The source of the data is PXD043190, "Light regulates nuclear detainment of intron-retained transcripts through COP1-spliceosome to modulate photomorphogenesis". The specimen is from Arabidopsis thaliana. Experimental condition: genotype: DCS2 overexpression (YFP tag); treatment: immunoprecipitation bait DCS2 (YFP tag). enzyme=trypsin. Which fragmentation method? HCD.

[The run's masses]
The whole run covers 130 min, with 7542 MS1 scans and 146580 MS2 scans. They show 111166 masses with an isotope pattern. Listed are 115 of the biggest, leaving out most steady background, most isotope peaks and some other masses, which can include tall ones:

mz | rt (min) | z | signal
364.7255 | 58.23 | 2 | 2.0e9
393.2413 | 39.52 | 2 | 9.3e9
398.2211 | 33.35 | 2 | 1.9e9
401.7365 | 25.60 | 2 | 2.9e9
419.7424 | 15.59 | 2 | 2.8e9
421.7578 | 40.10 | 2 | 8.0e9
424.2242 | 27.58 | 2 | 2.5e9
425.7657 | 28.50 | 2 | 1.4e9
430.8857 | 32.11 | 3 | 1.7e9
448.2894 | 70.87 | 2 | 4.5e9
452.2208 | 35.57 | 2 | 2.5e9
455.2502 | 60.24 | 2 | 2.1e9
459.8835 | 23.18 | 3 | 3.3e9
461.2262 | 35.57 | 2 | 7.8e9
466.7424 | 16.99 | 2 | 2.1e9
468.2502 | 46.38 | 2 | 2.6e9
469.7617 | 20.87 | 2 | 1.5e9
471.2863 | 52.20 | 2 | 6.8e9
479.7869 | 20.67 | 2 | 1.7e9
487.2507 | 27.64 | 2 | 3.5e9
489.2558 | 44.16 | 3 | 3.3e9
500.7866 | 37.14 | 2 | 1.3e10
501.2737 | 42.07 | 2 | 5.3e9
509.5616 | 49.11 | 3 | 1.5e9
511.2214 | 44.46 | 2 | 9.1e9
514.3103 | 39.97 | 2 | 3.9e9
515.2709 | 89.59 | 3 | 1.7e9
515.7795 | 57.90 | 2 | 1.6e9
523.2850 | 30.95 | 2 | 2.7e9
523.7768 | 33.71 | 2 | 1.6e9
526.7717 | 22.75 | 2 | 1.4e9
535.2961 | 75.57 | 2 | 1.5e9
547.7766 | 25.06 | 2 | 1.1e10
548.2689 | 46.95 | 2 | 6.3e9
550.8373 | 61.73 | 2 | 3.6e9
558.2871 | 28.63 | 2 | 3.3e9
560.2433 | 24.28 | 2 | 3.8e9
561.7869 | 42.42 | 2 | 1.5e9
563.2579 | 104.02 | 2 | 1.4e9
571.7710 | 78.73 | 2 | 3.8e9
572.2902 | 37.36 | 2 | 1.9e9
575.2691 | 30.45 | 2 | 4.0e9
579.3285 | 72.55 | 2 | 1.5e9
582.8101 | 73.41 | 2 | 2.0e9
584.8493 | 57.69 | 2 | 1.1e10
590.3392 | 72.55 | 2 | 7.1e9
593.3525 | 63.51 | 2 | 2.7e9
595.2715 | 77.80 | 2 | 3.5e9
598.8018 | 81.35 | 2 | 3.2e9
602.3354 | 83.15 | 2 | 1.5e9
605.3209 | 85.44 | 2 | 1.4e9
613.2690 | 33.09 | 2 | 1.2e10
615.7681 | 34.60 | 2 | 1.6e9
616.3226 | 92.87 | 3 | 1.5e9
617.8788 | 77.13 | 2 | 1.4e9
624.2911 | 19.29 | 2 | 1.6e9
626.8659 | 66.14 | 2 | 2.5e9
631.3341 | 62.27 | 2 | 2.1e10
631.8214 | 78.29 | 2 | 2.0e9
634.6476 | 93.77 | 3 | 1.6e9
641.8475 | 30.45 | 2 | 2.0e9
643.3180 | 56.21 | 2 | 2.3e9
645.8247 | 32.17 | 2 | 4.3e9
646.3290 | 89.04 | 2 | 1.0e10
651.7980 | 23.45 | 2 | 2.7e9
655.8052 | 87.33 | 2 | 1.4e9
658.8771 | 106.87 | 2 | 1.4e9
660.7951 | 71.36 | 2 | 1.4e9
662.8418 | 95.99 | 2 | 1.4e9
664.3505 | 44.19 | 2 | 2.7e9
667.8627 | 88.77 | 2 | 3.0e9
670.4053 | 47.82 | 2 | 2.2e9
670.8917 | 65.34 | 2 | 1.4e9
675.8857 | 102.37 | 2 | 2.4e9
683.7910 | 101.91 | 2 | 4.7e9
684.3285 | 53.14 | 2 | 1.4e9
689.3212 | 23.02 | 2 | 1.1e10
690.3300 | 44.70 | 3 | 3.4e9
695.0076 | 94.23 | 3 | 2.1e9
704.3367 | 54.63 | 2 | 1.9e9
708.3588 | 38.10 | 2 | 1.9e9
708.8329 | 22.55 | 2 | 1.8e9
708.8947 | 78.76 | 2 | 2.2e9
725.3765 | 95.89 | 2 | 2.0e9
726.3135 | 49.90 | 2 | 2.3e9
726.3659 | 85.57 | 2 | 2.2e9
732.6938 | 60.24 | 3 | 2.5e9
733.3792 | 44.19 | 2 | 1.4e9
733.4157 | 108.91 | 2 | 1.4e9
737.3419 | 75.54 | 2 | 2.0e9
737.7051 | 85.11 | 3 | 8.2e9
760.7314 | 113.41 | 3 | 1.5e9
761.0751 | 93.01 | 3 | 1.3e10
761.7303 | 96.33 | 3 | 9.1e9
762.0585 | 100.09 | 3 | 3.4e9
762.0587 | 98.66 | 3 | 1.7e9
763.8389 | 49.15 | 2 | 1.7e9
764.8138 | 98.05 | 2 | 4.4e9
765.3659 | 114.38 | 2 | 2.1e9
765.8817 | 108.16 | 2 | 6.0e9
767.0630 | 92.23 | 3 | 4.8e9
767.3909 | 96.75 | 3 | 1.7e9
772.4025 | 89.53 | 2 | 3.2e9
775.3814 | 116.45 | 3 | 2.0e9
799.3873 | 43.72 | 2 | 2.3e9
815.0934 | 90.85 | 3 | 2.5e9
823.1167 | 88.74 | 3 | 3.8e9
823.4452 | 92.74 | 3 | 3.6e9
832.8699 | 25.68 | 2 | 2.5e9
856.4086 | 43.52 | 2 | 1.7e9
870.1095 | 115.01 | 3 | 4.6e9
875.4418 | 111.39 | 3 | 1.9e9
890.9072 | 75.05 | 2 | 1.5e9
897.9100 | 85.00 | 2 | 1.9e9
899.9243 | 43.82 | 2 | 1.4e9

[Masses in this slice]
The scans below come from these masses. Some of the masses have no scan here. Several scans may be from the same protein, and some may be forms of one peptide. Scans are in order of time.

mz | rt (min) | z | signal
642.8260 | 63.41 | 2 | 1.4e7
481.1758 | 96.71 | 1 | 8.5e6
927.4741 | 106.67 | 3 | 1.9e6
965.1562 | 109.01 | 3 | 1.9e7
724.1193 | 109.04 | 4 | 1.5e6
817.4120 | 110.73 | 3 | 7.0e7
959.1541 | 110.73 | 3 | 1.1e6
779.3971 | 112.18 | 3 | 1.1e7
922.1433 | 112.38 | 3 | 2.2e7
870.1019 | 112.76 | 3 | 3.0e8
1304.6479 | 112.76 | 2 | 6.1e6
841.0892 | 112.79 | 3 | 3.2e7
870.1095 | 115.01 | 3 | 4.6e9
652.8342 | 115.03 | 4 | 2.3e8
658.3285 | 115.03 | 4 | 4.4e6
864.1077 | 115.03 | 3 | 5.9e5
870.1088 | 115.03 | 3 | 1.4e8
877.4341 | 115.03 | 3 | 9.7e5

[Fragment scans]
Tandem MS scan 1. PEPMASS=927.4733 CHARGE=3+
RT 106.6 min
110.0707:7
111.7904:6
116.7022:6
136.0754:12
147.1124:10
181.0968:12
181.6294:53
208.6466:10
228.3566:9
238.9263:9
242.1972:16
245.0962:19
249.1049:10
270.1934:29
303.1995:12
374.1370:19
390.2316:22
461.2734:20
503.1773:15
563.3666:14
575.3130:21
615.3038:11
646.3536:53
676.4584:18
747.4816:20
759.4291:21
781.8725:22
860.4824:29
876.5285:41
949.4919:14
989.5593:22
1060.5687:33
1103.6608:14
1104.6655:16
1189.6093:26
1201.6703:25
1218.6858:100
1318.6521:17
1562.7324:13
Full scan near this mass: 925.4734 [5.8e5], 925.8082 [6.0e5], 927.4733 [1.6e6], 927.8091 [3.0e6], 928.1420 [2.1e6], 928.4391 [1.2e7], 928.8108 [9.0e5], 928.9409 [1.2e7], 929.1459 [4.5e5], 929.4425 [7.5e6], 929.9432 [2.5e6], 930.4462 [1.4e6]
Fragment annotation: y1 (147.1124), a2 (242.1972), internal-PM(ox) (245.0962), b2 (270.1934), y3 (303.1995), internal-PM(ox)E (374.1370), y4 (390.2316), y5 (461.2734), internal-PM(ox)EE (503.1773), b5 (563.3666), y6 (575.3130), y7 (646.3536), b6 (676.4584), b7 (747.4816), y8 (759.4291), y15++ (781.8725), y9 (860.4824), b8 (876.5285), y11 (1060.5687), b10 (1103.6608), b10 isotope (1104.6655), y12 (1189.6093), b11-NH3 (1201.6703), b11 (1218.6858), y13 (1318.6521), y15 (1562.7324)
First choice: RIPPVLAELNDPM(ox)EEAETIANASGVK - 0.99
Protein: DEAD-box ATP-dependent RNA helicase 35 (RH35, Q9LU46)

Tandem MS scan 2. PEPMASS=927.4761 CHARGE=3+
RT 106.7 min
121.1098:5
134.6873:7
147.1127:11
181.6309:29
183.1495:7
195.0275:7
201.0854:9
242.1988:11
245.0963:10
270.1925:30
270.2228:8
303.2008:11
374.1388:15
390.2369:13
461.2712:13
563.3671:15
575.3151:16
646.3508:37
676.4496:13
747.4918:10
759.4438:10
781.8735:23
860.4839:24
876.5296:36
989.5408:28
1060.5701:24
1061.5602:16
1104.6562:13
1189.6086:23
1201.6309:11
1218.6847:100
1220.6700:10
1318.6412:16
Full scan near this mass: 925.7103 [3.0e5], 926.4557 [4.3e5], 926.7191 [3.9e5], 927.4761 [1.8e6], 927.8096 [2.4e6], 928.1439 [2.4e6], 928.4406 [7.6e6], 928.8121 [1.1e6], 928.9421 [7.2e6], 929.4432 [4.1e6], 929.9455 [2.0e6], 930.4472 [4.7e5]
The same precursor as scan 1 and at about the same time. Shared peaks include scan 1's y6, y7, y8, y9, y11, y12, y13 and y15++.
Fragment annotation: y1 (147.1127), internal-AE (201.0854), a2 (242.1988), internal-PM(ox) (245.0963), b2 (270.1925), y3 (303.2008), internal-PM(ox)E (374.1388), y4 (390.2369), y5 (461.2712), b5 (563.3671), y6 (575.3151), y7 (646.3508), b6 (676.4496), b7 (747.4918), y8 (759.4438), y15++ (781.8735), y9 (860.4839), b8 (876.5296), y11 (1060.5701), y12 (1189.6086), b11 (1218.6847), y13 (1318.6412)
First choice: RIPPVLAELNDPM(ox)EEAETIANASGVK - 0.99
Protein: DEAD-box ATP-dependent RNA helicase 35 (RH35, Q9LU46)

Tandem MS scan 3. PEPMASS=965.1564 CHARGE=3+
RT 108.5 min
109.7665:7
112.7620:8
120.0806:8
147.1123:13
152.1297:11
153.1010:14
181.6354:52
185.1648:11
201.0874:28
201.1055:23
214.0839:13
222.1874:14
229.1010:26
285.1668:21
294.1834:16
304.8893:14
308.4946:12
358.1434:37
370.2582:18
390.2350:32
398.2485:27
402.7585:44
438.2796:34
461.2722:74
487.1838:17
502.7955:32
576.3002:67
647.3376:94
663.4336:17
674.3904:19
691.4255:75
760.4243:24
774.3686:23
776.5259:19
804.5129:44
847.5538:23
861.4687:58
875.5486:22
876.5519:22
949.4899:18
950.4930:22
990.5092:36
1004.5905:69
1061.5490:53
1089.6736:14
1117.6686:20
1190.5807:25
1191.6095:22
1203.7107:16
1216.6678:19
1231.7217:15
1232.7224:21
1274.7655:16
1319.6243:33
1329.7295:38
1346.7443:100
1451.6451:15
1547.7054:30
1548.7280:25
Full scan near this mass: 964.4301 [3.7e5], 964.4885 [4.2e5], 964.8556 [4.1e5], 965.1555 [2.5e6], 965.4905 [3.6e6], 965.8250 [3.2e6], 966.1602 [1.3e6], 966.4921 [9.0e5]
Relative to scan 2, this peptide measures about 113.04 Da heavier. The peaks in common include that scan's y1, y4 and y5.
Fragment annotation: y1 (147.1123), internal-AE (201.0874), internal-PM-CO (201.1055), internal-PM (229.1010), b2 (285.1668), internal-PPV (294.1834), internal-PME (358.1434), a3 (370.2582), y4 (390.2350), b3 (398.2485), b7++ (402.7585), b8++ (438.2796), y5 (461.2722), internal-PMEE (487.1838), b9++ (502.7955), y6 (576.3002), y7 (647.3376), a6 (663.4336), b6-NH3 (674.3904), b6 (691.4255), y8 (760.4243), y15++ (774.3686), b7 (804.5129), a8 (847.5538), y9 (861.4687), b8 (875.5486), b8 isotope (876.5519), y10 (990.5092), b9 (1004.5905), y11 (1061.5490), a10 (1089.6736), b10 (1117.6686), y12 (1190.5807), b11 (1231.7217), b11 isotope (1232.7224), y13 (1319.6243), b12-NH3 (1329.7295), b12 (1346.7443)
First choice: QRIPPVLAELNDPMEEAETIAN(deam)ASGVK - 0.99
Protein: DEAD-box ATP-dependent RNA helicase 35 (RH35, Q9LU46)

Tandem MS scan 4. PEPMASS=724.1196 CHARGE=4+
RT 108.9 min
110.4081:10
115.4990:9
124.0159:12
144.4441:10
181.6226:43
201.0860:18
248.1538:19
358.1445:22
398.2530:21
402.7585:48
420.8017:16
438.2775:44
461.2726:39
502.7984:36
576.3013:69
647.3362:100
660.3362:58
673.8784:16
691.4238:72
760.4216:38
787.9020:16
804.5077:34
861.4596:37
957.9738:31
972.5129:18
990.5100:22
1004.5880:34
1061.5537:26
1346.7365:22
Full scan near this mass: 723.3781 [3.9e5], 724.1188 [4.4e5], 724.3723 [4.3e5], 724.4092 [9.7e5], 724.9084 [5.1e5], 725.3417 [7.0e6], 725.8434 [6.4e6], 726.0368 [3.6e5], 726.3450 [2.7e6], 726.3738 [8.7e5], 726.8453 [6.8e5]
Same neutral mass as scan 3, at another charge and at about the same time. Recurring here: scan 3's b12, y5, y6, y7, y8, y9, y10 and y11.
Fragment annotation: internal-AE (201.0860), b4++ (248.1538), internal-PME (358.1445), b3 (398.2530), b7++ (402.7585), b8++ (438.2775), y5 (461.2726), b9++ (502.7984), y6 (576.3013), y7 (647.3362), b12++ (673.8784), b6 (691.4238), y8 (760.4216), b7 (804.5077), y9 (861.4596), y10-H2O (972.5129), y10 (990.5100), b9 (1004.5880), y11 (1061.5537), b12 (1346.7365)
First choice: QRIPPVLAELNDPMEEAETIAN(deam)ASGVK - 0.98
Protein: DEAD-box ATP-dependent RNA helicase 35 (RH35, Q9LU46)

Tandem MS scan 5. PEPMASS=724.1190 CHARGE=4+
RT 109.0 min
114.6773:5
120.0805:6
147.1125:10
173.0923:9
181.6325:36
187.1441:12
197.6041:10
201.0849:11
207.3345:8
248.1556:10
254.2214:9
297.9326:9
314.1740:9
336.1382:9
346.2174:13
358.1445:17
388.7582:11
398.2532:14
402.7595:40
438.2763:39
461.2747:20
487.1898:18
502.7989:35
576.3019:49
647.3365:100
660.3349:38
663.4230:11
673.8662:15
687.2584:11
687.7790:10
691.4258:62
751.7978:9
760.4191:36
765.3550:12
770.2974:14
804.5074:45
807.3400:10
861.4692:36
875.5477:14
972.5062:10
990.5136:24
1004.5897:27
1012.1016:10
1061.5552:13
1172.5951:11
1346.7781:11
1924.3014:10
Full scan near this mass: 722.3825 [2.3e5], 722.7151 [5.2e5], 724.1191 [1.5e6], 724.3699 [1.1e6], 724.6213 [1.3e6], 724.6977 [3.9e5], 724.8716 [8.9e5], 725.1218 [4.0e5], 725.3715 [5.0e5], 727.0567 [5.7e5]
Same neutral mass as scan 3, at another charge. Recurring here: scan 3's y1, y5, y6, y7, y8, y9, y10 and y11.
Fragment annotation: y1 (147.1125), b4++ (248.1556), internal-LAE (314.1740), b6++ (346.2174), internal-PME (358.1445), b3 (398.2532), b7++ (402.7595), b8++ (438.2763), y5 (461.2747), internal-PMEE (487.1898), b9++ (502.7989), y6 (576.3019), y7 (647.3365), b6 (691.4258), y8 (760.4191), y15-H2O++ (765.3550), b7 (804.5074), y9 (861.4692), b8 (875.5477), y10-H2O (972.5062), y10 (990.5136), b9 (1004.5897), y11 (1061.5552), y12-H2O (1172.5951)
First choice: QRIPPVLAELNDPMEEAETIAN(deam)ASGVK - 0.98
Protein: DEAD-box ATP-dependent RNA helicase 35 (RH35, Q9LU46)

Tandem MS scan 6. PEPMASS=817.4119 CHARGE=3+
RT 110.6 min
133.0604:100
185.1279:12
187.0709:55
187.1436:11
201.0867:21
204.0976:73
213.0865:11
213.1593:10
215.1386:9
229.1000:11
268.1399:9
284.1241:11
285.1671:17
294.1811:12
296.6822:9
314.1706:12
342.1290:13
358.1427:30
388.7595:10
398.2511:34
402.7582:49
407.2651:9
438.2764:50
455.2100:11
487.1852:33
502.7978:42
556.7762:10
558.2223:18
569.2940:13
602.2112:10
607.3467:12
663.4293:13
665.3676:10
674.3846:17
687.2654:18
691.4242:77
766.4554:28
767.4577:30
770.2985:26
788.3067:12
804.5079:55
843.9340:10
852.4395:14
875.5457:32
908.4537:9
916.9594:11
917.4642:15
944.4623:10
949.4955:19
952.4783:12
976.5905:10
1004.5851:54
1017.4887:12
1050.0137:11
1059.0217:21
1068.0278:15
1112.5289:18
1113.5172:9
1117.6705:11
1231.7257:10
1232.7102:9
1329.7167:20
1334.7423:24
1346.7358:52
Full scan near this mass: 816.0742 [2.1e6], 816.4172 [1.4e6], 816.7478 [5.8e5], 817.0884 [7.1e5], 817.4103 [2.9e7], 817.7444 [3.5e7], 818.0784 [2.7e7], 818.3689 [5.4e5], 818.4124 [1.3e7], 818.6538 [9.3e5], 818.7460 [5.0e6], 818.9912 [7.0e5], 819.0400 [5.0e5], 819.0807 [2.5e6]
Relative to scan 5, this peptide measures about 443.23 Da lighter. The peaks in common include that scan's b3, b6, b7, b7++, b8, b8++, b9 and b9++. Moved by the same mass: that scan's y7 to 204.0976 (y2 here).
Fragment annotation: y1 (133.0604), internal-LA (185.1279), y2-NH3 (187.0709), internal-TI-CO (187.1436), internal-AE (201.0867), y2 (204.0976), internal-DP (213.0865), internal-VL (213.1593), internal-TI (215.1386), internal-PM (229.1000), b2-NH3 (268.1399), b2 (285.1671), internal-PPV (294.1811), b5++ (296.6822), internal-LAE (314.1706), internal-PME (358.1427), b3 (398.2511), b7++ (402.7582), internal-IPPV (407.2651), b8++ (438.2764), internal-PMEE (487.1852), b9++ (502.7978), internal-PMEEA (558.2223), internal-PPVLAE (607.3467), a6 (663.4293), b12-NH3++ (665.3676), internal-PMEEAE (687.2654), b6 (691.4242), b7 (804.5079), b15-NH3++ (843.9340), b15++ (852.4395), b8 (875.5457), b16-NH3++ (908.4537), b16++ (916.9594), b16++ isotope (917.4642), b17++ (952.4783), a9 (976.5905), b9 (1004.5851), b19-NH3++ (1059.0217), b10 (1117.6705), b11 (1231.7257), b12-NH3 (1329.7167), b12 (1346.7358)
First choice: QRIPPVLAELNDPMEEAETIAN - 0.99
Protein: DEAD-box ATP-dependent RNA helicase 35 (RH35, Q9LU46)

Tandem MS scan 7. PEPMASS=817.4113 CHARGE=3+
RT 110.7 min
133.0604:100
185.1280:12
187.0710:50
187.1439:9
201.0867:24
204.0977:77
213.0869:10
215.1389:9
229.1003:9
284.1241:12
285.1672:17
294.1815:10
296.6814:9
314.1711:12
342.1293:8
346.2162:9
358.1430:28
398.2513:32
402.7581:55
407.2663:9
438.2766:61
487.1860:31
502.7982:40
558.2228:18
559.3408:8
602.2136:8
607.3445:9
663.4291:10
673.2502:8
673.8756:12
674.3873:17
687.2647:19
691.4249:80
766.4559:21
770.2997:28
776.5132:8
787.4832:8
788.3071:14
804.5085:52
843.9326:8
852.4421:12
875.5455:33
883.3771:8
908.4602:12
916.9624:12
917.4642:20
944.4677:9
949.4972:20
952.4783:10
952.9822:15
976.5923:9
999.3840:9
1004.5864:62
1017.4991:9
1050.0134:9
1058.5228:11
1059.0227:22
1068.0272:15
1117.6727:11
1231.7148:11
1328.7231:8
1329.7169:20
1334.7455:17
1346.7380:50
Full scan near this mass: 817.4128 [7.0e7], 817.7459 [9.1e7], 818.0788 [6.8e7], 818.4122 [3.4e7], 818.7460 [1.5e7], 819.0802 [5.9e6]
The same precursor as scan 6 and at about the same time. Shared peaks include scan 6's b10, b11, b12, b15++, b16++, b17++, y1 and y2.
Fragment annotation: y1 (133.0604), internal-LA (185.1280), y2-NH3 (187.0710), internal-TI-CO (187.1439), internal-AE (201.0867), y2 (204.0977), internal-DP (213.0869), internal-TI (215.1389), internal-PM (229.1003), b2 (285.1672), internal-PPV (294.1815), b5++ (296.6814), internal-LAE (314.1711), b6++ (346.2162), internal-PME (358.1430), b3 (398.2513), b7++ (402.7581), internal-IPPV (407.2663), b8++ (438.2766), internal-PMEE (487.1860), b9++ (502.7982), internal-PMEEA (558.2228), b10++ (559.3408), internal-PPVLAE (607.3445), a6 (663.4291), b12++ (673.8756), internal-PMEEAE (687.2647), b6 (691.4249), a7 (776.5132), b7-NH3 (787.4832), b7 (804.5085), b15-NH3++ (843.9326), b15++ (852.4421), b8 (875.5455), b16++ (916.9624), b16++ isotope (917.4642), b17++ (952.4783), b17++ isotope (952.9822), a9 (976.5923), b9 (1004.5864), b19-H2O++ (1058.5228), b19-NH3++ (1059.0227), b10 (1117.6727), b11 (1231.7148), b12-H2O (1328.7231), b12-NH3 (1329.7169), b12 (1346.7380)
First choice: QRIPPVLAELNDPMEEAETIAN - 0.99
Protein: DEAD-box ATP-dependent RNA helicase 35 (RH35, Q9LU46)

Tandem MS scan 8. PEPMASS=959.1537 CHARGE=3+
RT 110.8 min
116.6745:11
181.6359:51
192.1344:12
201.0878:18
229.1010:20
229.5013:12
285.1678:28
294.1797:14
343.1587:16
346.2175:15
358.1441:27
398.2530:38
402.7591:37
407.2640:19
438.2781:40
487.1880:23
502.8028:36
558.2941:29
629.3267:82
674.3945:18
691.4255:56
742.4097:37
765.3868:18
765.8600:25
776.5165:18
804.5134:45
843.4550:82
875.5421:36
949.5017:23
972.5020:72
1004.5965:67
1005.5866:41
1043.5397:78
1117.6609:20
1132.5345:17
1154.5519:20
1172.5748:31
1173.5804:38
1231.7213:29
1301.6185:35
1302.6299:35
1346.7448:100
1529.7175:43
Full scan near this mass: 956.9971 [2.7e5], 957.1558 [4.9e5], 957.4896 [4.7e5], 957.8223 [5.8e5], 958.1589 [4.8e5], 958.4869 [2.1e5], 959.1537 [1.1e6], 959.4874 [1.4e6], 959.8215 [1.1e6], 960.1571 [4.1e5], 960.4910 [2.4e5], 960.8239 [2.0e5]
Compared with scan 5, this peptide measures about 18.01 Da lighter. Shared peaks include that scan's b6, b6++, b7, b7++, b8, b8++, b9 and b9++. Shifted by that mass: that scan's y6 to 558.2941, y7 to 629.3267, y8 to 742.4097, y9 to 843.4550, y10 to 972.5020.
Fragment annotation: internal-AE (201.0878), internal-PM (229.1010), b2 (285.1678), internal-PPV (294.1797), b6++ (346.2175), internal-PME (358.1441), b3 (398.2530), b7++ (402.7591), internal-IPPV (407.2640), b8++ (438.2781), internal-PMEE (487.1880), b9++ (502.8028), y6 (558.2941), y7 (629.3267), b6-NH3 (674.3945), b6 (691.4255), y8 (742.4097), a7 (776.5165), b7 (804.5134), y9 (843.4550), b8 (875.5421), y10 (972.5020), b9 (1004.5965), y11 (1043.5397), b10 (1117.6609), y12 (1172.5748), y12 isotope (1173.5804), b11 (1231.7213), y13 (1301.6185), y13 isotope (1302.6299), b12 (1346.7448), y15 (1529.7175)
First choice: QRIPPVLAELNDPMEEAETIAN(-nh3)ASGVK - 0.70; none of these - 0.30
Protein: DEAD-box ATP-dependent RNA helicase 35 (RH35, Q9LU46), if the peptide is right

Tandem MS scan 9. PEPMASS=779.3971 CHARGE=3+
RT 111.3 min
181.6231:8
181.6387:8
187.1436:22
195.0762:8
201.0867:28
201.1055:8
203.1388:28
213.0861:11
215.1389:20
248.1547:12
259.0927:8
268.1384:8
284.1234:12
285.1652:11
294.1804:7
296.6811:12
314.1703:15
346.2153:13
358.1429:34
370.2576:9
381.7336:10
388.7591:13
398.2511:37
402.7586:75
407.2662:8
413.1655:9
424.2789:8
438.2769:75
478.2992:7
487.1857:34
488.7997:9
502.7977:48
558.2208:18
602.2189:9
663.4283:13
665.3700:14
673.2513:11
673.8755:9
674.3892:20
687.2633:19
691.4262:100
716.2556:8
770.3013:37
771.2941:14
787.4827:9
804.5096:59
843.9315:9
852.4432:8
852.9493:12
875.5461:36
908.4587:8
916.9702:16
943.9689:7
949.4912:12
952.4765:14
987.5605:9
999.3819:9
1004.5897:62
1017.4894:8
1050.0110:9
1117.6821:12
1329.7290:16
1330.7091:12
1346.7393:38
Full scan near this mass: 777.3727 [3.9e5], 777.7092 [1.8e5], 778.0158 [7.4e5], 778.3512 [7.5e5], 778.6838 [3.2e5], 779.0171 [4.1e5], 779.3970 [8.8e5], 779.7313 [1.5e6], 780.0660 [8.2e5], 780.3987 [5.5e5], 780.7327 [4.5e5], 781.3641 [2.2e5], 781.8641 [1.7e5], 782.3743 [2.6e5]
Relative to scan 7, this peptide measures about 114.04 Da lighter. Shared peaks include that scan's b9, b9++, b10, b12, b12++, b15++, b16++ and b17++.
Fragment annotation: internal-TI-CO (187.1436), internal-AE (201.0867), y2 (203.1388), internal-DP (213.0861), internal-TI (215.1389), b4++ (248.1547), internal-EE (259.0927), b2-NH3 (268.1384), b2 (285.1652), internal-PPV (294.1804), b5++ (296.6811), internal-LAE (314.1703), b6++ (346.2153), internal-PME (358.1429), a3 (370.2576), b3 (398.2511), b7++ (402.7586), internal-IPPV (407.2662), b8++ (438.2769), internal-PPVLA (478.2992), internal-PMEE (487.1857), b9++ (502.7977), internal-PMEEA (558.2208), a6 (663.4283), b12++ (673.8755), internal-PMEEAE (687.2633), b6 (691.4262), b7-NH3 (787.4827), b7 (804.5096), b15-NH3++ (843.9315), b15++ (852.4432), b15++ isotope (852.9493), b8 (875.5461), b16-NH3++ (908.4587), b16++ (916.9702), b17-NH3++ (943.9689), b17++ (952.4765), b9-NH3 (987.5605), b9 (1004.5897), b10 (1117.6821), b12 (1346.7393)
First choice: QRIPPVLAELNDPMEEAETIA - 0.99
Protein: DEAD-box ATP-dependent RNA helicase 35 (RH35, Q9LU46)

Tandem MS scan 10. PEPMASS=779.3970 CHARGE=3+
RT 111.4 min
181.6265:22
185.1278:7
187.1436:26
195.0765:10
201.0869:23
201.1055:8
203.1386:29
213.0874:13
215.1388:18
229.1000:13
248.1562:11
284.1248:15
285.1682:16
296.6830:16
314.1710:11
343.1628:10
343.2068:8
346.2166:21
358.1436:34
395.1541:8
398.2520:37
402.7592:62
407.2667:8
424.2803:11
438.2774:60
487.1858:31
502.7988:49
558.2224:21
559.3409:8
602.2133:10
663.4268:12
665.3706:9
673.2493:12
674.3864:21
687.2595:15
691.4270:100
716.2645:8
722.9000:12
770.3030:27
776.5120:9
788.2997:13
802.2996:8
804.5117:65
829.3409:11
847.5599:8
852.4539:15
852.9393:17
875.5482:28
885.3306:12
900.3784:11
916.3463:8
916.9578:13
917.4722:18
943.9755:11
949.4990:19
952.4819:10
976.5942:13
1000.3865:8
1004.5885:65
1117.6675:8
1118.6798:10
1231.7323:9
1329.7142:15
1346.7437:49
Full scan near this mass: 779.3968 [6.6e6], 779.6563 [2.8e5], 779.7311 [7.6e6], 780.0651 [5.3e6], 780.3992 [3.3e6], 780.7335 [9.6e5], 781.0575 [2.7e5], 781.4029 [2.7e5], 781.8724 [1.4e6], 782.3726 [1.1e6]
Same precursor as scan 9 and at about the same time. Shared peaks include that scan's b8++, b9, b9++, b10, b12, b16++, b17++ and y2.
Fragment annotation: y2-H2O (185.1278), internal-TI-CO (187.1436), internal-AE (201.0869), internal-PM-CO (201.1055), y2 (203.1386), internal-DP (213.0874), internal-TI (215.1388), internal-PM (229.1000), b4++ (248.1562), b2 (285.1682), b5++ (296.6830), internal-LAE (314.1710), internal-LND (343.1628), b6++ (346.2166), internal-PME (358.1436), b3 (398.2520), b7++ (402.7592), internal-IPPV (407.2667), b8++ (438.2774), internal-PMEE (487.1858), b9++ (502.7988), internal-PMEEA (558.2224), b10++ (559.3409), a6 (663.4268), b6 (691.4270), a7 (776.5120), b7 (804.5117), b8 (875.5482), b16++ (916.9578), b17-NH3++ (943.9755), b17++ (952.4819), a9 (976.5942), b9 (1004.5885), b10 (1117.6675), b10 isotope (1118.6798), b12-NH3 (1329.7142), b12 (1346.7437)
First choice: QRIPPVLAELNDPMEEAETIA - 0.99
Protein: DEAD-box ATP-dependent RNA helicase 35 (RH35, Q9LU46)

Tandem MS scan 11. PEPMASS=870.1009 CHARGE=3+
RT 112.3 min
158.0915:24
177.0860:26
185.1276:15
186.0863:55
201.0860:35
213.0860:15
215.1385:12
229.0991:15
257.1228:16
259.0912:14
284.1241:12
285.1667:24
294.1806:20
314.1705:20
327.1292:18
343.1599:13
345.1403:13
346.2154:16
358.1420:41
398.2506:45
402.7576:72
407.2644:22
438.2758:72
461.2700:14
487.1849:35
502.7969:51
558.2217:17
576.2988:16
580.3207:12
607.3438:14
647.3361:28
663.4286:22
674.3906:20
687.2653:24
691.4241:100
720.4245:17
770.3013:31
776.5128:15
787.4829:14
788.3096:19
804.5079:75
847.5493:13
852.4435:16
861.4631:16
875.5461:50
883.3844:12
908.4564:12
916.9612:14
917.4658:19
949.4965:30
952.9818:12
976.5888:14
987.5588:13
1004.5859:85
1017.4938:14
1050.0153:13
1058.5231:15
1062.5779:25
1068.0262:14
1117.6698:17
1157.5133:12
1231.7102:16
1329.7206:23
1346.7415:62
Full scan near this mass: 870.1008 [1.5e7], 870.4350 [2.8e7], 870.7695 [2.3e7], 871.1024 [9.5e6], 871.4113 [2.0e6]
Compared with scan 6, the neutral mass is about 158.07 Da heavier. Shared peaks include scan 6's b8++, b9, b9++, b10, b11, b12, b15++ and b16++.
Fragment annotation: internal-AN-CO (158.0915), y2 (177.0860), internal-LA (185.1276), internal-AN (186.0863), internal-AE (201.0860), internal-DP (213.0860), internal-TI (215.1385), internal-PM (229.0991), internal-ANA (257.1228), internal-EE (259.0912), b2 (285.1667), internal-PPV (294.1806), internal-LAE (314.1705), internal-NDP (327.1292), internal-LND (343.1599), y4-NH3 (345.1403), b6++ (346.2154), internal-PME (358.1420), b3 (398.2506), b7++ (402.7576), internal-IPPV (407.2644), b8++ (438.2758), internal-PMEE (487.1849), b9++ (502.7969), internal-PMEEA (558.2217), y6 (576.2988), internal-PPVLAE (607.3438), a6 (663.4286), b6-NH3 (674.3906), internal-PMEEAE (687.2653), b6 (691.4241), a7 (776.5128), b7-NH3 (787.4829), b7 (804.5079), a8 (847.5493), b15++ (852.4435), b8 (875.5461), b16-NH3++ (908.4564), b16++ (916.9612), b16++ isotope (917.4658), a9 (976.5888), b9-NH3 (987.5588), b9 (1004.5859), b19-H2O++ (1058.5231), b10 (1117.6698), b11 (1231.7102), b12-NH3 (1329.7206), b12 (1346.7415)
First choice: QRIPPVLAELNDPMEEAETIANAS - 0.99
Protein: DEAD-box ATP-dependent RNA helicase 35 (RH35, Q9LU46)

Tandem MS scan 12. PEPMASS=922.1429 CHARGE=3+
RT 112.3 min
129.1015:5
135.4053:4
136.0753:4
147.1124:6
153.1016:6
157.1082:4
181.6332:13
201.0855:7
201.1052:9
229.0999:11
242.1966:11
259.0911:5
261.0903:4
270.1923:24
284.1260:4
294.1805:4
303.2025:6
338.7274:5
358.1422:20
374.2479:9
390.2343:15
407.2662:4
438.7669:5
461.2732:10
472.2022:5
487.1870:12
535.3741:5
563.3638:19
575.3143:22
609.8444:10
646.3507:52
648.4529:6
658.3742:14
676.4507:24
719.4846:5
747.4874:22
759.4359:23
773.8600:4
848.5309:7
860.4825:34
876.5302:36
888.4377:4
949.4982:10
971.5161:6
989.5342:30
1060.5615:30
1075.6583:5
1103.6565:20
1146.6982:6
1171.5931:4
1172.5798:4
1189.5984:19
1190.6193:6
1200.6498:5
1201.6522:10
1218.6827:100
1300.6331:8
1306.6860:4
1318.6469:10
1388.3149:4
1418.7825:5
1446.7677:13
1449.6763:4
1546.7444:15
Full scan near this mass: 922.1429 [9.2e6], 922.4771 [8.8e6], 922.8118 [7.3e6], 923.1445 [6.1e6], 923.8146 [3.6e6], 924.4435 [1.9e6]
Compared with scan 1, this peptide measures about 15.99 Da lighter. The peaks in common include that scan's y5, y6, y7, y8, y9, y11, y12 and y13. Moved by the same mass: that scan's y15 to 1546.7444.
Fragment annotation: y1-H2O (129.1015), y1 (147.1124), internal-AE (201.0855), internal-PM-CO (201.1052), internal-PM (229.0999), a2 (242.1966), internal-EE (259.0911), internal-ME (261.0903), b2 (270.1923), internal-PPV (294.1805), y3 (303.2025), b6++ (338.7274), internal-PME (358.1422), b7++ (374.2479), y4 (390.2343), internal-IPPV (407.2662), b8++ (438.7669), y5 (461.2732), internal-ELND (472.2022), internal-PMEE (487.1870), a5 (535.3741), b5 (563.3638), y6 (575.3143), b11++ (609.8444), y7 (646.3507), a6 (648.4529), b12++ (658.3742), b6 (676.4507), b7 (747.4874), y8 (759.4359), a8 (848.5309), y9 (860.4825), b8 (876.5302), y10-H2O (971.5161), y10 (989.5342), y11 (1060.5615), a10 (1075.6583), b10 (1103.6565), y12-H2O (1171.5931), y12-NH3 (1172.5798), y12 (1189.5984), b11-NH3 (1201.6522), b11 (1218.6827), y13-H2O (1300.6331), y13 (1318.6469), a13 (1418.7825), b13 (1446.7677), y14 (1449.6763), y15 (1546.7444)
First choice: RIPPVLAELNDPMEEAETIANASGVK - 0.99
Protein: DEAD-box ATP-dependent RNA helicase 35 (RH35, Q9LU46)

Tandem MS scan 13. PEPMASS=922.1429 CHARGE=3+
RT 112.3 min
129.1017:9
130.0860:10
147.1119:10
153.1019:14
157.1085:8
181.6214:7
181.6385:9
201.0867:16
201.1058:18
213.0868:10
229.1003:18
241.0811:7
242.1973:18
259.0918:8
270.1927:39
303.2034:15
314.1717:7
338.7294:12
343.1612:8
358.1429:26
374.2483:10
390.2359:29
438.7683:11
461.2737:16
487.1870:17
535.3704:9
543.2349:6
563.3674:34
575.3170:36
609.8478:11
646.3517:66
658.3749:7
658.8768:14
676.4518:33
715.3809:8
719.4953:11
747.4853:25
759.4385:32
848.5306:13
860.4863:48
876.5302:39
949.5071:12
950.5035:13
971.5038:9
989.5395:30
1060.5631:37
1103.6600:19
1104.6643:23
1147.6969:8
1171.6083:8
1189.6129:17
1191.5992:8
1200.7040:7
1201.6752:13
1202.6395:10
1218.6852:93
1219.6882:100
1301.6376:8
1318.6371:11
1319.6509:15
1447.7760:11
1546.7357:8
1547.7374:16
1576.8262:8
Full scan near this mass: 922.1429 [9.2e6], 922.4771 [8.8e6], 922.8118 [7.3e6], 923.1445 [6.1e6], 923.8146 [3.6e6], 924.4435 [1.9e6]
The same precursor as scan 12 and at about the same time. Recurring here: that scan's y7, y8, y9, y10, y11, y12, y13 and y15.
Fragment annotation: y1-H2O (129.1017), y1-NH3 (130.0860), y1 (147.1119), internal-AE (201.0867), internal-PM-CO (201.1058), internal-DP (213.0868), internal-PM (229.1003), internal-EE-H2O (241.0811), a2 (242.1973), internal-EE (259.0918), b2 (270.1927), y3 (303.2034), internal-LAE (314.1717), b6++ (338.7294), internal-LND (343.1612), internal-PME (358.1429), b7++ (374.2483), y4 (390.2359), b8++ (438.7683), y5 (461.2737), internal-PMEE (487.1870), a5 (535.3704), b5 (563.3674), y6 (575.3170), b11++ (609.8478), y7 (646.3517), b12++ (658.3749), b6 (676.4518), b13-NH3++ (715.3809), a7 (719.4953), b7 (747.4853), y8 (759.4385), y9 (860.4863), b8 (876.5302), y10 (989.5395), y11 (1060.5631), b10 (1103.6600), b10 isotope (1104.6643), y12-H2O (1171.6083), y12 (1189.6129), b11 (1218.6852), b11 isotope (1219.6882), y13-NH3 (1301.6376), y13 (1318.6371), y13 isotope (1319.6509), y15 (1546.7357)
First choice: RIPPVLAELNDPMEEAETIANASGVK - 0.99
Protein: DEAD-box ATP-dependent RNA helicase 35 (RH35, Q9LU46)

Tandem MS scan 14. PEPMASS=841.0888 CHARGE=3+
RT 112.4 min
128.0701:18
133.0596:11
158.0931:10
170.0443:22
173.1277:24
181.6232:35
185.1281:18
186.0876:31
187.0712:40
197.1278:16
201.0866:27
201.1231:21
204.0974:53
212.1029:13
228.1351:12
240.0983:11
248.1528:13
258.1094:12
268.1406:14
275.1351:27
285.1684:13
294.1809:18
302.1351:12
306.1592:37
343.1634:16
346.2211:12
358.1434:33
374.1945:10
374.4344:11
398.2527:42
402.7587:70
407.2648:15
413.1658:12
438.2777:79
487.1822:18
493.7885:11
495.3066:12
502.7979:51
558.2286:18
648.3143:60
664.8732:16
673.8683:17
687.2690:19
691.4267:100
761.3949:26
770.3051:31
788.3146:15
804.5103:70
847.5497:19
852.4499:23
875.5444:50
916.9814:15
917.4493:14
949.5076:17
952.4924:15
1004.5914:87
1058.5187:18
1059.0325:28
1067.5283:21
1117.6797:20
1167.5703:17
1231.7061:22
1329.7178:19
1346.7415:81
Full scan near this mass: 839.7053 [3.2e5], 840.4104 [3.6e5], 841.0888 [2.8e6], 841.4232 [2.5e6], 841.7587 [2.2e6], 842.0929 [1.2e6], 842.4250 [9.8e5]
Against scan 6, this peptide measures about 71.03 Da heavier. Shared peaks include that scan's b8++, b9, b9++, b10, b11, b12, b15++ and b17++. Moved by the same mass: scan 6's y1 to 204.0974 (y2 here), y2 to 275.1351 (y3 here).
Fragment annotation: internal-LA (185.1281), y2-H2O (186.0876), y2-NH3 (187.0712), internal-PV (197.1278), internal-AE (201.0866), y2 (204.0974), internal-LN (228.1351), b4++ (248.1528), y3-NH3 (258.1094), b2-NH3 (268.1406), y3 (275.1351), b2 (285.1684), internal-PPV (294.1809), internal-AET (302.1351), internal-LND (343.1634), b6++ (346.2211), internal-PME (358.1434), b3 (398.2527), b7++ (402.7587), internal-IPPV (407.2648), b8++ (438.2777), b9-H2O++ (493.7885), b4 (495.3066), b9++ (502.7979), b12-H2O++ (664.8732), b12++ (673.8683), internal-PMEEAE (687.2690), b6 (691.4267), b7 (804.5103), a8 (847.5497), b15++ (852.4499), b8 (875.5444), b16++ (916.9814), b17++ (952.4924), b9 (1004.5914), b19-H2O++ (1058.5187), b19-NH3++ (1059.0325), b19++ (1067.5283), b10 (1117.6797), b11 (1231.7061), b12-NH3 (1329.7178), b12 (1346.7415)
First choice: QRIPPVLAELNDPMEEAETIANA - 0.99
Protein: DEAD-box ATP-dependent RNA helicase 35 (RH35, Q9LU46)

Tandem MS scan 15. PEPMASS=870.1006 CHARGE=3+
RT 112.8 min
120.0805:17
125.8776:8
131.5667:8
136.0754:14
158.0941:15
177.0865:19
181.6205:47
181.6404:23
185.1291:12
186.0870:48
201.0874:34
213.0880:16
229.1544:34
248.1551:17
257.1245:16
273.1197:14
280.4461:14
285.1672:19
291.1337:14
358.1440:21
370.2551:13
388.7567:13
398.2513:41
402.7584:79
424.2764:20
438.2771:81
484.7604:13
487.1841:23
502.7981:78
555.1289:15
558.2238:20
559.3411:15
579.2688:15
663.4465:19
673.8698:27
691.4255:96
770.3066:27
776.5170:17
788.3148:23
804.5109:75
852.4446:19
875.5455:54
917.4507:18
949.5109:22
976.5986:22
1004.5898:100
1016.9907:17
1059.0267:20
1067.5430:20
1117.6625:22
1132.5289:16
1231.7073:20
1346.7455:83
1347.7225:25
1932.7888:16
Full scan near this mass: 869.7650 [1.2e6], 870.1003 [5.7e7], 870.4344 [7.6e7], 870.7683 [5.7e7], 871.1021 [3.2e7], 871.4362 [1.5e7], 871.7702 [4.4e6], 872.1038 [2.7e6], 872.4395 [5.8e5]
Same precursor as scan 11 and at about the same time. Recurring here: scan 11's b8, b8++, b9, b9++, b11, b12, b15++ and y2.
Fragment annotation: internal-AN-CO (158.0941), y2 (177.0865), internal-LA (185.1291), internal-AN (186.0870), internal-AE (201.0874), internal-DP (213.0880), b4++ (248.1551), internal-ANA (257.1245), y3-H2O (273.1197), b2 (285.1672), y3 (291.1337), internal-PME (358.1440), a3 (370.2551), b3 (398.2513), b7++ (402.7584), b8++ (438.2771), internal-PMEE (487.1841), b9++ (502.7981), internal-PMEEA (558.2238), b10++ (559.3411), b12++ (673.8698), b6 (691.4255), a7 (776.5170), b7 (804.5109), b15++ (852.4446), b8 (875.5455), a9 (976.5986), b9 (1004.5898), b11 (1231.7073), b12 (1346.7455)
First choice: QRIPPVLAELNDPMEEAETIANAS - 0.98
Protein: DEAD-box ATP-dependent RNA helicase 35 (RH35, Q9LU46)

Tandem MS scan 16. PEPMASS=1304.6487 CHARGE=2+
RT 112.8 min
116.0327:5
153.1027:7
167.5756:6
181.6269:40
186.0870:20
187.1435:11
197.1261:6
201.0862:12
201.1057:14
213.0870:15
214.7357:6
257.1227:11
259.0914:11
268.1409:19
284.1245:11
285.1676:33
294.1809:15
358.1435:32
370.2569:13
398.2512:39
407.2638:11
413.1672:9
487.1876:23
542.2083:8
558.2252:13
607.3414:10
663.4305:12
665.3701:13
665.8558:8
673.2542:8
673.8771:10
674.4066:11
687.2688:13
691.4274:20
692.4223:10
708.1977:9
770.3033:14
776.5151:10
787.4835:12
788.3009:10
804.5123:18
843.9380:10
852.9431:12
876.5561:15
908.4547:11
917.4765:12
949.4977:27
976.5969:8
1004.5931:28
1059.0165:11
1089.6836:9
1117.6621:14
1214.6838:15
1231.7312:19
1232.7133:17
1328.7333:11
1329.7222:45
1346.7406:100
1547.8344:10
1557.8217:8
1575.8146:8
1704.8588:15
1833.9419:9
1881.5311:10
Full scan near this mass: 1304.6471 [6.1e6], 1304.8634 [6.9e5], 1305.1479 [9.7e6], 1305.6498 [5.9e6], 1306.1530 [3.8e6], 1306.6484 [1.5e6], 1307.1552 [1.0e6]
The same neutral mass as scan 11, in a different charge state and at about the same time. Recurring here: that scan's b2, b3, b6, b7, b9 and b12.
Fragment annotation: internal-AN (186.0870), internal-AE (201.0862), internal-DP (213.0870), internal-ANA (257.1227), internal-EE (259.0914), b2-NH3 (268.1409), b2 (285.1676), internal-PPV (294.1809), internal-PME (358.1435), a3 (370.2569), b3 (398.2512), internal-IPPV (407.2638), internal-PMEE (487.1876), internal-PMEEA (558.2252), a6 (663.4305), b12-NH3++ (665.3701), b12++ (673.8771), b6-NH3 (674.4066), internal-PMEEAE (687.2688), b6 (691.4274), a7 (776.5151), b7-NH3 (787.4835), b7 (804.5123), b15-NH3++ (843.9380), b16-NH3++ (908.4547), a9 (976.5969), b9 (1004.5931), b19-NH3++ (1059.0165), b11-NH3 (1214.6838), b12-H2O (1328.7333), b12-NH3 (1329.7222), b12 (1346.7406), b14-NH3 (1557.8217)
First choice: QRIPPVLAELNDPMEEAETIANAS - 0.90
Protein: DEAD-box ATP-dependent RNA helicase 35 (RH35, Q9LU46)

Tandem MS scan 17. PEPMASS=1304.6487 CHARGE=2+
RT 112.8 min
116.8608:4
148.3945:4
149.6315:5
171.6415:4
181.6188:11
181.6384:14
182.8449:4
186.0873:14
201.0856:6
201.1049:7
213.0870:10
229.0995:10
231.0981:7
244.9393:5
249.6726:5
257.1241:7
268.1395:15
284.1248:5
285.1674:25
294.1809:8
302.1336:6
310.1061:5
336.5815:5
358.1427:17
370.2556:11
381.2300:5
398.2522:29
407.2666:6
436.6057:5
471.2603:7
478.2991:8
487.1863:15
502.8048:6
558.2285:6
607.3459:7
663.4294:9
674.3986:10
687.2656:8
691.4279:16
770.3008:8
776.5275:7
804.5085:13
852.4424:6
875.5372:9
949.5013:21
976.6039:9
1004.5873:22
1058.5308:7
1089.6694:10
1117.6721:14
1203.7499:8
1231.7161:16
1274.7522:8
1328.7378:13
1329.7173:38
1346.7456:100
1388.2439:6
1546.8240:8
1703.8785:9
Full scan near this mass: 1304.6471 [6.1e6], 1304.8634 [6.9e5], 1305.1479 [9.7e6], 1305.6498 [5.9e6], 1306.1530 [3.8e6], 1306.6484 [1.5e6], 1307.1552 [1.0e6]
Same precursor as scan 16 and at about the same time. Recurring here: scan 16's b2, b3, b6, b7, b9 and b12.
Fragment annotation: internal-AN (186.0873), internal-AE (201.0856), internal-PM-CO (201.1049), internal-DP (213.0870), internal-PM (229.0995), internal-ET (231.0981), internal-ANA (257.1241), b2-NH3 (268.1395), internal-AET-H2O (284.1248), b2 (285.1674), internal-PPV (294.1809), internal-AET (302.1336), internal-PME (358.1427), a3 (370.2556), b3 (398.2522), internal-IPPV (407.2666), internal-PPVLA (478.2991), internal-PMEE (487.1863), internal-PPVLAE (607.3459), a6 (663.4294), b6-NH3 (674.3986), internal-PMEEAE (687.2656), b6 (691.4279), b7 (804.5085), b15++ (852.4424), b9 (1004.5873), b19-H2O++ (1058.5308), b10 (1117.6721), b11 (1231.7161), b12-H2O (1328.7378), b12-NH3 (1329.7173), b12 (1346.7456), b15 (1703.8785)
First choice: QRIPPVLAELNDPMEEAETIANAS - 0.90
Protein: DEAD-box ATP-dependent RNA helicase 35 (RH35, Q9LU46)

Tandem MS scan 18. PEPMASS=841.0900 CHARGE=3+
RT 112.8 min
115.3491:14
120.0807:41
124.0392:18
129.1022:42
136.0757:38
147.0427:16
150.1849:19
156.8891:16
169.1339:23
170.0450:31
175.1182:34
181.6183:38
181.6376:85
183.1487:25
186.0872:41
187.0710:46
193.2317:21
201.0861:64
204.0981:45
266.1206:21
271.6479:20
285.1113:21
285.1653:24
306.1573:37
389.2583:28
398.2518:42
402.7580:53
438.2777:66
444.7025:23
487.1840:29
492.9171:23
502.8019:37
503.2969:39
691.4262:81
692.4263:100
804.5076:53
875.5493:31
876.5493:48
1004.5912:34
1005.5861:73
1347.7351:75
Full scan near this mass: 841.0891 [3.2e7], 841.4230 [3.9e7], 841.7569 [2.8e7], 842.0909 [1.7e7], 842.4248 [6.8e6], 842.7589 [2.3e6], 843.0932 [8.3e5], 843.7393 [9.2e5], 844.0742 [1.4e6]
The same precursor as scan 14 and at about the same time. Recurring here: scan 14's b6, b7, b7++, b8, b8++, b9, b9++ and y2.
Fragment annotation: y2-H2O (186.0872), y2-NH3 (187.0710), y2 (204.0981), b2 (285.1653), b3 (398.2518), b7++ (402.7580), b8++ (438.2777), internal-PMEE (487.1840), b9++ (502.8019), b6 (691.4262), b7 (804.5076), b8 (875.5493), b9 (1004.5912)
First choice: QRIPPVLAELNDPMEEAETIANA - 0.90
Protein: DEAD-box ATP-dependent RNA helicase 35 (RH35, Q9LU46)

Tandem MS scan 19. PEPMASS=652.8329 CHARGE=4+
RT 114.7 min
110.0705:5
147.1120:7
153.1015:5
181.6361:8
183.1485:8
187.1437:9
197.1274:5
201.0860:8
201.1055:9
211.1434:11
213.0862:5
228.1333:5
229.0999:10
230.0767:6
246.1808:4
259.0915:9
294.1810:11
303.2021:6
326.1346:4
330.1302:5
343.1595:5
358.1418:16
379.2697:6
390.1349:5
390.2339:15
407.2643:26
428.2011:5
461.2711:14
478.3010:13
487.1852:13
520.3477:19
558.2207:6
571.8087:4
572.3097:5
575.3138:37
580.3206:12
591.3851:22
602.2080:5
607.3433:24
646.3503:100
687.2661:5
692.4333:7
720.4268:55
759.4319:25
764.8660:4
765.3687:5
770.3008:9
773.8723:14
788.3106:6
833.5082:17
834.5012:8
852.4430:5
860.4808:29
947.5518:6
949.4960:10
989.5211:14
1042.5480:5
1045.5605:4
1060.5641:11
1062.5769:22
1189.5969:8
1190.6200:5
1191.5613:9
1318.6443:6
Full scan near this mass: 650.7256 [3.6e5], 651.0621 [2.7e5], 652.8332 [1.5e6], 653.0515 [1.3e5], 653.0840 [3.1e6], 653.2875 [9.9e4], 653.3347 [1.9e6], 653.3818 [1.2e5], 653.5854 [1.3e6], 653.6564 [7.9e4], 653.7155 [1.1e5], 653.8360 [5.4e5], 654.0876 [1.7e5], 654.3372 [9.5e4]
Compared with scan 12, this peptide measures about 156.10 Da lighter. Recurring here: scan 12's y6, y7, y8, y9, y10, y11, y12 and y13. Shifted by that mass: scan 12's b5 to 407.2643 (b4 here), b6 to 520.3477 (b5 here), b7 to 591.3851 (b6 here), b8 to 720.4268 (b7 here), b10 to 947.5518 (b9 here).
Fragment annotation: y1 (147.1120), a2 (183.1485), internal-PV (197.1274), internal-AE (201.0860), internal-PM-CO (201.1055), b2 (211.1434), internal-DP (213.0862), internal-LN (228.1333), internal-PM (229.0999), internal-ND (230.0767), y2 (246.1808), internal-EE (259.0915), internal-PPV (294.1810), y3 (303.2021), internal-EEA (330.1302), internal-LND (343.1595), internal-PME (358.1418), a4 (379.2697), internal-MEE (390.1349), y4 (390.2339), b4 (407.2643), y5 (461.2711), internal-PPVLA (478.3010), internal-PMEE (487.1852), b5 (520.3477), internal-PMEEA (558.2207), y6 (575.3138), b6 (591.3851), internal-PPVLAE (607.3433), y7 (646.3503), internal-PMEEAE (687.2661), a7 (692.4333), b7 (720.4268), y8 (759.4319), y15-H2O++ (764.8660), y15-H2O++ isotope (765.3687), y15++ (773.8723), b8 (833.5082), y9 (860.4808), b9 (947.5518), y10 (989.5211), y11-H2O (1042.5480), b10-NH3 (1045.5605), y11 (1060.5641), b10 (1062.5769), y12 (1189.5969), y13 (1318.6443)
First choice: IPPVLAELNDPMEEAETIANASGVK - 0.99
Protein: DEAD-box ATP-dependent RNA helicase 35 (RH35, Q9LU46)

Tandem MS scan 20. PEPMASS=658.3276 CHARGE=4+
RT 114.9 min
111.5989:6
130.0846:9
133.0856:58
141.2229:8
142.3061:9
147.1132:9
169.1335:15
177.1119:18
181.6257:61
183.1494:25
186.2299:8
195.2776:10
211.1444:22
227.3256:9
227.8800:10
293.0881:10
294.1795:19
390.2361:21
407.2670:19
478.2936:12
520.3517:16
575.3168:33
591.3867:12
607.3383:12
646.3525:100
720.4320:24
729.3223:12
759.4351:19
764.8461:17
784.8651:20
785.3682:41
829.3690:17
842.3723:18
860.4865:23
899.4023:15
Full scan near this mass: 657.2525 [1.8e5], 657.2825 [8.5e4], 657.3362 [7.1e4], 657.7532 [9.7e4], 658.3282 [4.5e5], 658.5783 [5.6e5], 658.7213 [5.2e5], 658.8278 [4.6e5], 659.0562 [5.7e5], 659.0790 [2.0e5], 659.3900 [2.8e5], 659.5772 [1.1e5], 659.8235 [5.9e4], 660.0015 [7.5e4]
Against scan 19, this peptide measures about 21.98 Da heavier. Recurring here: that scan's b6, b7, y1, y4, y6, y7, y8 and y9. Moved by the same mass, divided by the ion's charge: scan 19's y15++ to 784.8651.
Fragment annotation: y1-NH3 (130.0846), y1 (147.1132), a2 (183.1494), b2 (211.1444), internal-PPV (294.1795), y4 (390.2361), b4 (407.2670), b5 (520.3517), y6 (575.3168), b6 (591.3867), y7 (646.3525), b7 (720.4320), y8 (759.4351), y15++ (784.8651), y16++ (842.3723), y9 (860.4865), y17++ (899.4023)
First choice: IPPVLAELNDPMEEAETIANASGVK + a sodium ion in place of a proton (+21.982 Da) (site open) - 0.90
Protein: DEAD-box ATP-dependent RNA helicase 35 (RH35, Q9LU46)

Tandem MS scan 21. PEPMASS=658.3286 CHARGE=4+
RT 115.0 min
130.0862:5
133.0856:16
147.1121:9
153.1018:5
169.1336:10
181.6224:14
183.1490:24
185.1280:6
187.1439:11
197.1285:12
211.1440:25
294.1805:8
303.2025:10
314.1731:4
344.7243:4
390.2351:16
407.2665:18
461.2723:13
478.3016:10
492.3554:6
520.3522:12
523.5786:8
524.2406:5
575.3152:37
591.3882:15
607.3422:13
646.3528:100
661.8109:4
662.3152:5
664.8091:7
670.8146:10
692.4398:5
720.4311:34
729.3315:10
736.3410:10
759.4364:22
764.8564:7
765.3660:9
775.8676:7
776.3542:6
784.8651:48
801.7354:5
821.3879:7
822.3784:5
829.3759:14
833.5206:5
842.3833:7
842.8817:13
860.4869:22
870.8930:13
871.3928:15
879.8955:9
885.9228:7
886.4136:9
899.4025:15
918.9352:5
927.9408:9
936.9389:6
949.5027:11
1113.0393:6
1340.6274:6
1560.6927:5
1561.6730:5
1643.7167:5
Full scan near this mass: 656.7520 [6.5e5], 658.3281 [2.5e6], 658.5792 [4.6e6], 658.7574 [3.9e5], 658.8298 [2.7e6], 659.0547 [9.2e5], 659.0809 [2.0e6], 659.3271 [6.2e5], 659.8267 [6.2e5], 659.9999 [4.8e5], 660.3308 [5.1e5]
Same precursor as scan 20 and at about the same time. Shared peaks include that scan's y4, y6, y7, y8, y9, y15++, y16++ and y17++.
Fragment annotation: y1-NH3 (130.0862), y1 (147.1121), internal-PV-CO (169.1336), a2 (183.1490), internal-LA (185.1280), internal-PV (197.1285), b2 (211.1440), internal-PPV (294.1805), y3 (303.2025), internal-LAE (314.1731), y4 (390.2351), b4 (407.2665), y5 (461.2723), internal-PPVLA (478.3016), a5 (492.3554), b5 (520.3522), y6 (575.3152), b6 (591.3882), internal-PPVLAE (607.3422), y7 (646.3528), y13-H2O++ (661.8109), y13-H2O++ isotope (662.3152), y13++ (670.8146), a7 (692.4398), b7 (720.4311), y14++ (736.3410), y8 (759.4364), y15-H2O++ (775.8676), y15-NH3++ (776.3542), y15++ (784.8651), b8 (833.5206), y16++ (842.3833), y16++ isotope (842.8817), y9 (860.4869), y17++ (899.4025), y13 (1340.6274)
First choice: IPPVLAELNDPMEEAETIANASGVK with a sodium ion in place of a proton (+21.982 Da) (unlocalised) - 0.90
Protein: DEAD-box ATP-dependent RNA helicase 35 (RH35, Q9LU46)

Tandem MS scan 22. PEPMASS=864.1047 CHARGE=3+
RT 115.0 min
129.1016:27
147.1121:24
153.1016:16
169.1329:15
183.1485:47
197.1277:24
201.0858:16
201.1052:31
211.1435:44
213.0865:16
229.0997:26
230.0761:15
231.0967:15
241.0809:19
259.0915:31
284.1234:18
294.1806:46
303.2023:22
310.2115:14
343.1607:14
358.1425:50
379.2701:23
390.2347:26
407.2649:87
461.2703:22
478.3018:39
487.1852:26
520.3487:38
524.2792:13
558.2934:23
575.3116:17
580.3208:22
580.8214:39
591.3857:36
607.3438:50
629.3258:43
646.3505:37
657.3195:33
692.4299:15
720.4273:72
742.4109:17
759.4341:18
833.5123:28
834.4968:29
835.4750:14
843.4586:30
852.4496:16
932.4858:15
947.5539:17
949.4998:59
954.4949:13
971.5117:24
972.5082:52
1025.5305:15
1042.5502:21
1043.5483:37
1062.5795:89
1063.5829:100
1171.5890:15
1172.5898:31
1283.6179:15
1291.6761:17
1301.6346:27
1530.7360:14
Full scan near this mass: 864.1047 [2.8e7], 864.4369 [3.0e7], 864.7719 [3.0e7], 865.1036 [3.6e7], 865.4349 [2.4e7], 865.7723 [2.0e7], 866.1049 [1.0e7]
Compared with scan 19, the neutral mass is about 18.01 Da lighter. Recurring here: scan 19's b10, y1, y3, y4, y5, y6, y7 and y8. Shifted by that mass: scan 19's y10 to 971.5117, y11 to 1042.5502, y12 to 1171.5890.
Fragment annotation: y1-H2O (129.1016), y1 (147.1121), internal-PV-CO (169.1329), a2 (183.1485), internal-PV (197.1277), internal-AE (201.0858), internal-PM-CO (201.1052), b2 (211.1435), internal-DP (213.0865), internal-PM (229.0997), internal-ND (230.0761), internal-EE-CO (231.0967), internal-EE-H2O (241.0809), internal-EE (259.0915), internal-AET(-h2o) (284.1234), internal-PPV (294.1806), y3 (303.2023), internal-PVL (310.2115), internal-LND (343.1607), internal-PME (358.1425), a4 (379.2701), y4 (390.2347), b4 (407.2649), y5 (461.2703), internal-PPVLA (478.3018), internal-PMEE (487.1852), b5 (520.3487), y6 (575.3116), b6 (591.3857), internal-PPVLAE (607.3438), y7-NH3 (629.3258), y7 (646.3505), a7 (692.4299), b7 (720.4273), y8-NH3 (742.4109), y8 (759.4341), b8 (833.5123), b9 (947.5539), y10-NH3 (954.4949), y10 (971.5117), y11-NH3 (1025.5305), y11 (1042.5502), b10 (1062.5795), b10 isotope (1063.5829), y12 (1171.5890), y13-NH3 (1283.6179), b14-H2O (1530.7360)
First choice: IPPVLAELNDPMEEAET(-h2o)IANASGVK - 0.60; IPPVLAELNDPMEEAE(-h2o)TIANASGVK - 0.25
The peaks do not settle the modification site.
Protein: DEAD-box ATP-dependent RNA helicase 35 (RH35, Q9LU46)

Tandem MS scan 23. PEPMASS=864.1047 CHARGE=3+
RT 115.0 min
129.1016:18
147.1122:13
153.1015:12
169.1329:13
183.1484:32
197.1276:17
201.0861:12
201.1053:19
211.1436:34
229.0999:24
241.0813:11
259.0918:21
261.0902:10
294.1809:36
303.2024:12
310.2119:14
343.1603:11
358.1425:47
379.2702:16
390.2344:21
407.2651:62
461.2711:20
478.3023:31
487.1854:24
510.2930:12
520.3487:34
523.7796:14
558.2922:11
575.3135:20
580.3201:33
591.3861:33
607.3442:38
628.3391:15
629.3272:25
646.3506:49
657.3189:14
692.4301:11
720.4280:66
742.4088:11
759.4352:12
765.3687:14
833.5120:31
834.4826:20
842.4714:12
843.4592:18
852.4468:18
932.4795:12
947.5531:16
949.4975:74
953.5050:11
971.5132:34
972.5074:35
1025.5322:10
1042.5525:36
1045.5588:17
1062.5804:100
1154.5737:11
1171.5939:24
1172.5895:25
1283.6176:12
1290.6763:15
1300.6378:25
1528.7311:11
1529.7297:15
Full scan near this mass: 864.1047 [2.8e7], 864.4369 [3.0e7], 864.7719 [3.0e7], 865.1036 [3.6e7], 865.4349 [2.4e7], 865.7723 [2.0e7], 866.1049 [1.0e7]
Relative to scan 19, this peptide measures about 18.01 Da lighter. Shared peaks include that scan's b10, y1, y3, y4, y5, y6, y7 and y8. Shifted by that mass: scan 19's y9 to 842.4714, y10 to 971.5132, y11 to 1042.5525, y12 to 1171.5939, y13 to 1300.6378.
Fragment annotation: y1-H2O (129.1016), y1 (147.1122), internal-PV-CO (169.1329), a2 (183.1484), internal-PV (197.1276), internal-AE (201.0861), internal-PM-CO (201.1053), b2 (211.1436), internal-PM (229.0999), internal-EE-H2O (241.0813), internal-EE (259.0918), internal-ME (261.0902), internal-PPV (294.1809), y3 (303.2024), internal-PVL (310.2119), internal-LND (343.1603), internal-PME (358.1425), a4 (379.2702), y4 (390.2344), b4 (407.2651), y5 (461.2711), internal-PPVLA (478.3023), internal-PMEE (487.1854), internal-PVLAE (510.2930), b5 (520.3487), y6-NH3 (558.2922), y6 (575.3135), b6 (591.3861), internal-PPVLAE (607.3442), y7-H2O (628.3391), y7-NH3 (629.3272), y7 (646.3506), a7 (692.4301), b7 (720.4280), y8-NH3 (742.4088), y8 (759.4352), b8 (833.5120), y9 (842.4714), b9 (947.5531), y10-H2O (953.5050), y10 (971.5132), y11-NH3 (1025.5322), y11 (1042.5525), b10-NH3 (1045.5588), b10 (1062.5804), y12-NH3 (1154.5737), y12 (1171.5939), y12 isotope (1172.5895), y13-NH3 (1283.6176), b12 (1290.6763), y13 (1300.6378), y15 (1528.7311), y15 isotope (1529.7297)
First choice: IPPVLAELNDPMEEAET(-h2o)IANASGVK - 0.85; IPPVLAELNDPMEEAE(-h2o)TIANASGVK - 0.05
The peaks do not settle the modification site.
Protein: DEAD-box ATP-dependent RNA helicase 35 (RH35, Q9LU46)

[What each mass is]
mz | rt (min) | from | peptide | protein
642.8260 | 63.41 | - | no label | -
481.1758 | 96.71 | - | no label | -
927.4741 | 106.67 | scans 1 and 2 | RIPPVLAELNDPM(ox)EEAETIANASGVK | RH35
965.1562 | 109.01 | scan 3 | QRIPPVLAELNDPMEEAETIAN(deam)ASGVK | RH35
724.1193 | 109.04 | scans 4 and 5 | QRIPPVLAELNDPMEEAETIAN(deam)ASGVK | RH35
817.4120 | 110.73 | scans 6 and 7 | QRIPPVLAELNDPMEEAETIAN | RH35
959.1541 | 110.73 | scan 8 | QRIPPVLAELNDPMEEAETIAN(-nh3)ASGVK (uncertain) | RH35, if the peptide is right
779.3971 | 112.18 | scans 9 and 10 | QRIPPVLAELNDPMEEAETIA | RH35
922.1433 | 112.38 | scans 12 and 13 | RIPPVLAELNDPMEEAETIANASGVK | RH35
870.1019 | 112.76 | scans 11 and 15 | QRIPPVLAELNDPMEEAETIANAS | RH35
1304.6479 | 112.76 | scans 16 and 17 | QRIPPVLAELNDPMEEAETIANAS | RH35
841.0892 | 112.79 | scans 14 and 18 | QRIPPVLAELNDPMEEAETIANA | RH35
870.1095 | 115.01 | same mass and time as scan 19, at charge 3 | IPPVLAELNDPMEEAETIANASGVK | RH35
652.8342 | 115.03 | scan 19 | IPPVLAELNDPMEEAETIANASGVK | RH35
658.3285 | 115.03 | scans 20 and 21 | IPPVLAELNDPMEEAETIANASGVK with a sodium ion in place of a proton (+21.982 Da); the site is not settled | RH35
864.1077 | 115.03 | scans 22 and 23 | IPPVLAELNDPMEEAET(-h2o)IANASGVK (site uncertain) | RH35
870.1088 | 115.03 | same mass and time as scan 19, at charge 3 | IPPVLAELNDPMEEAETIANASGVK | RH35
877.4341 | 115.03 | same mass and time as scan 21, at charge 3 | IPPVLAELNDPMEEAETIANASGVK plus a sodium ion in place of a proton (+21.982 Da), site not determined | RH35

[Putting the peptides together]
- Scans 1, 2, 3, 4, 5, 6, 7, 9, 10, 11, 12, 13, 14, 15, 16, 17, 18, 19, 20, 21, 22 and 23: 7 peptides of DEAD-box ATP-dependent RNA helicase 35 (RH35, Q9LU46). These scans cover residues 522-548 of its 591 residues. Scan 8 may belong here too.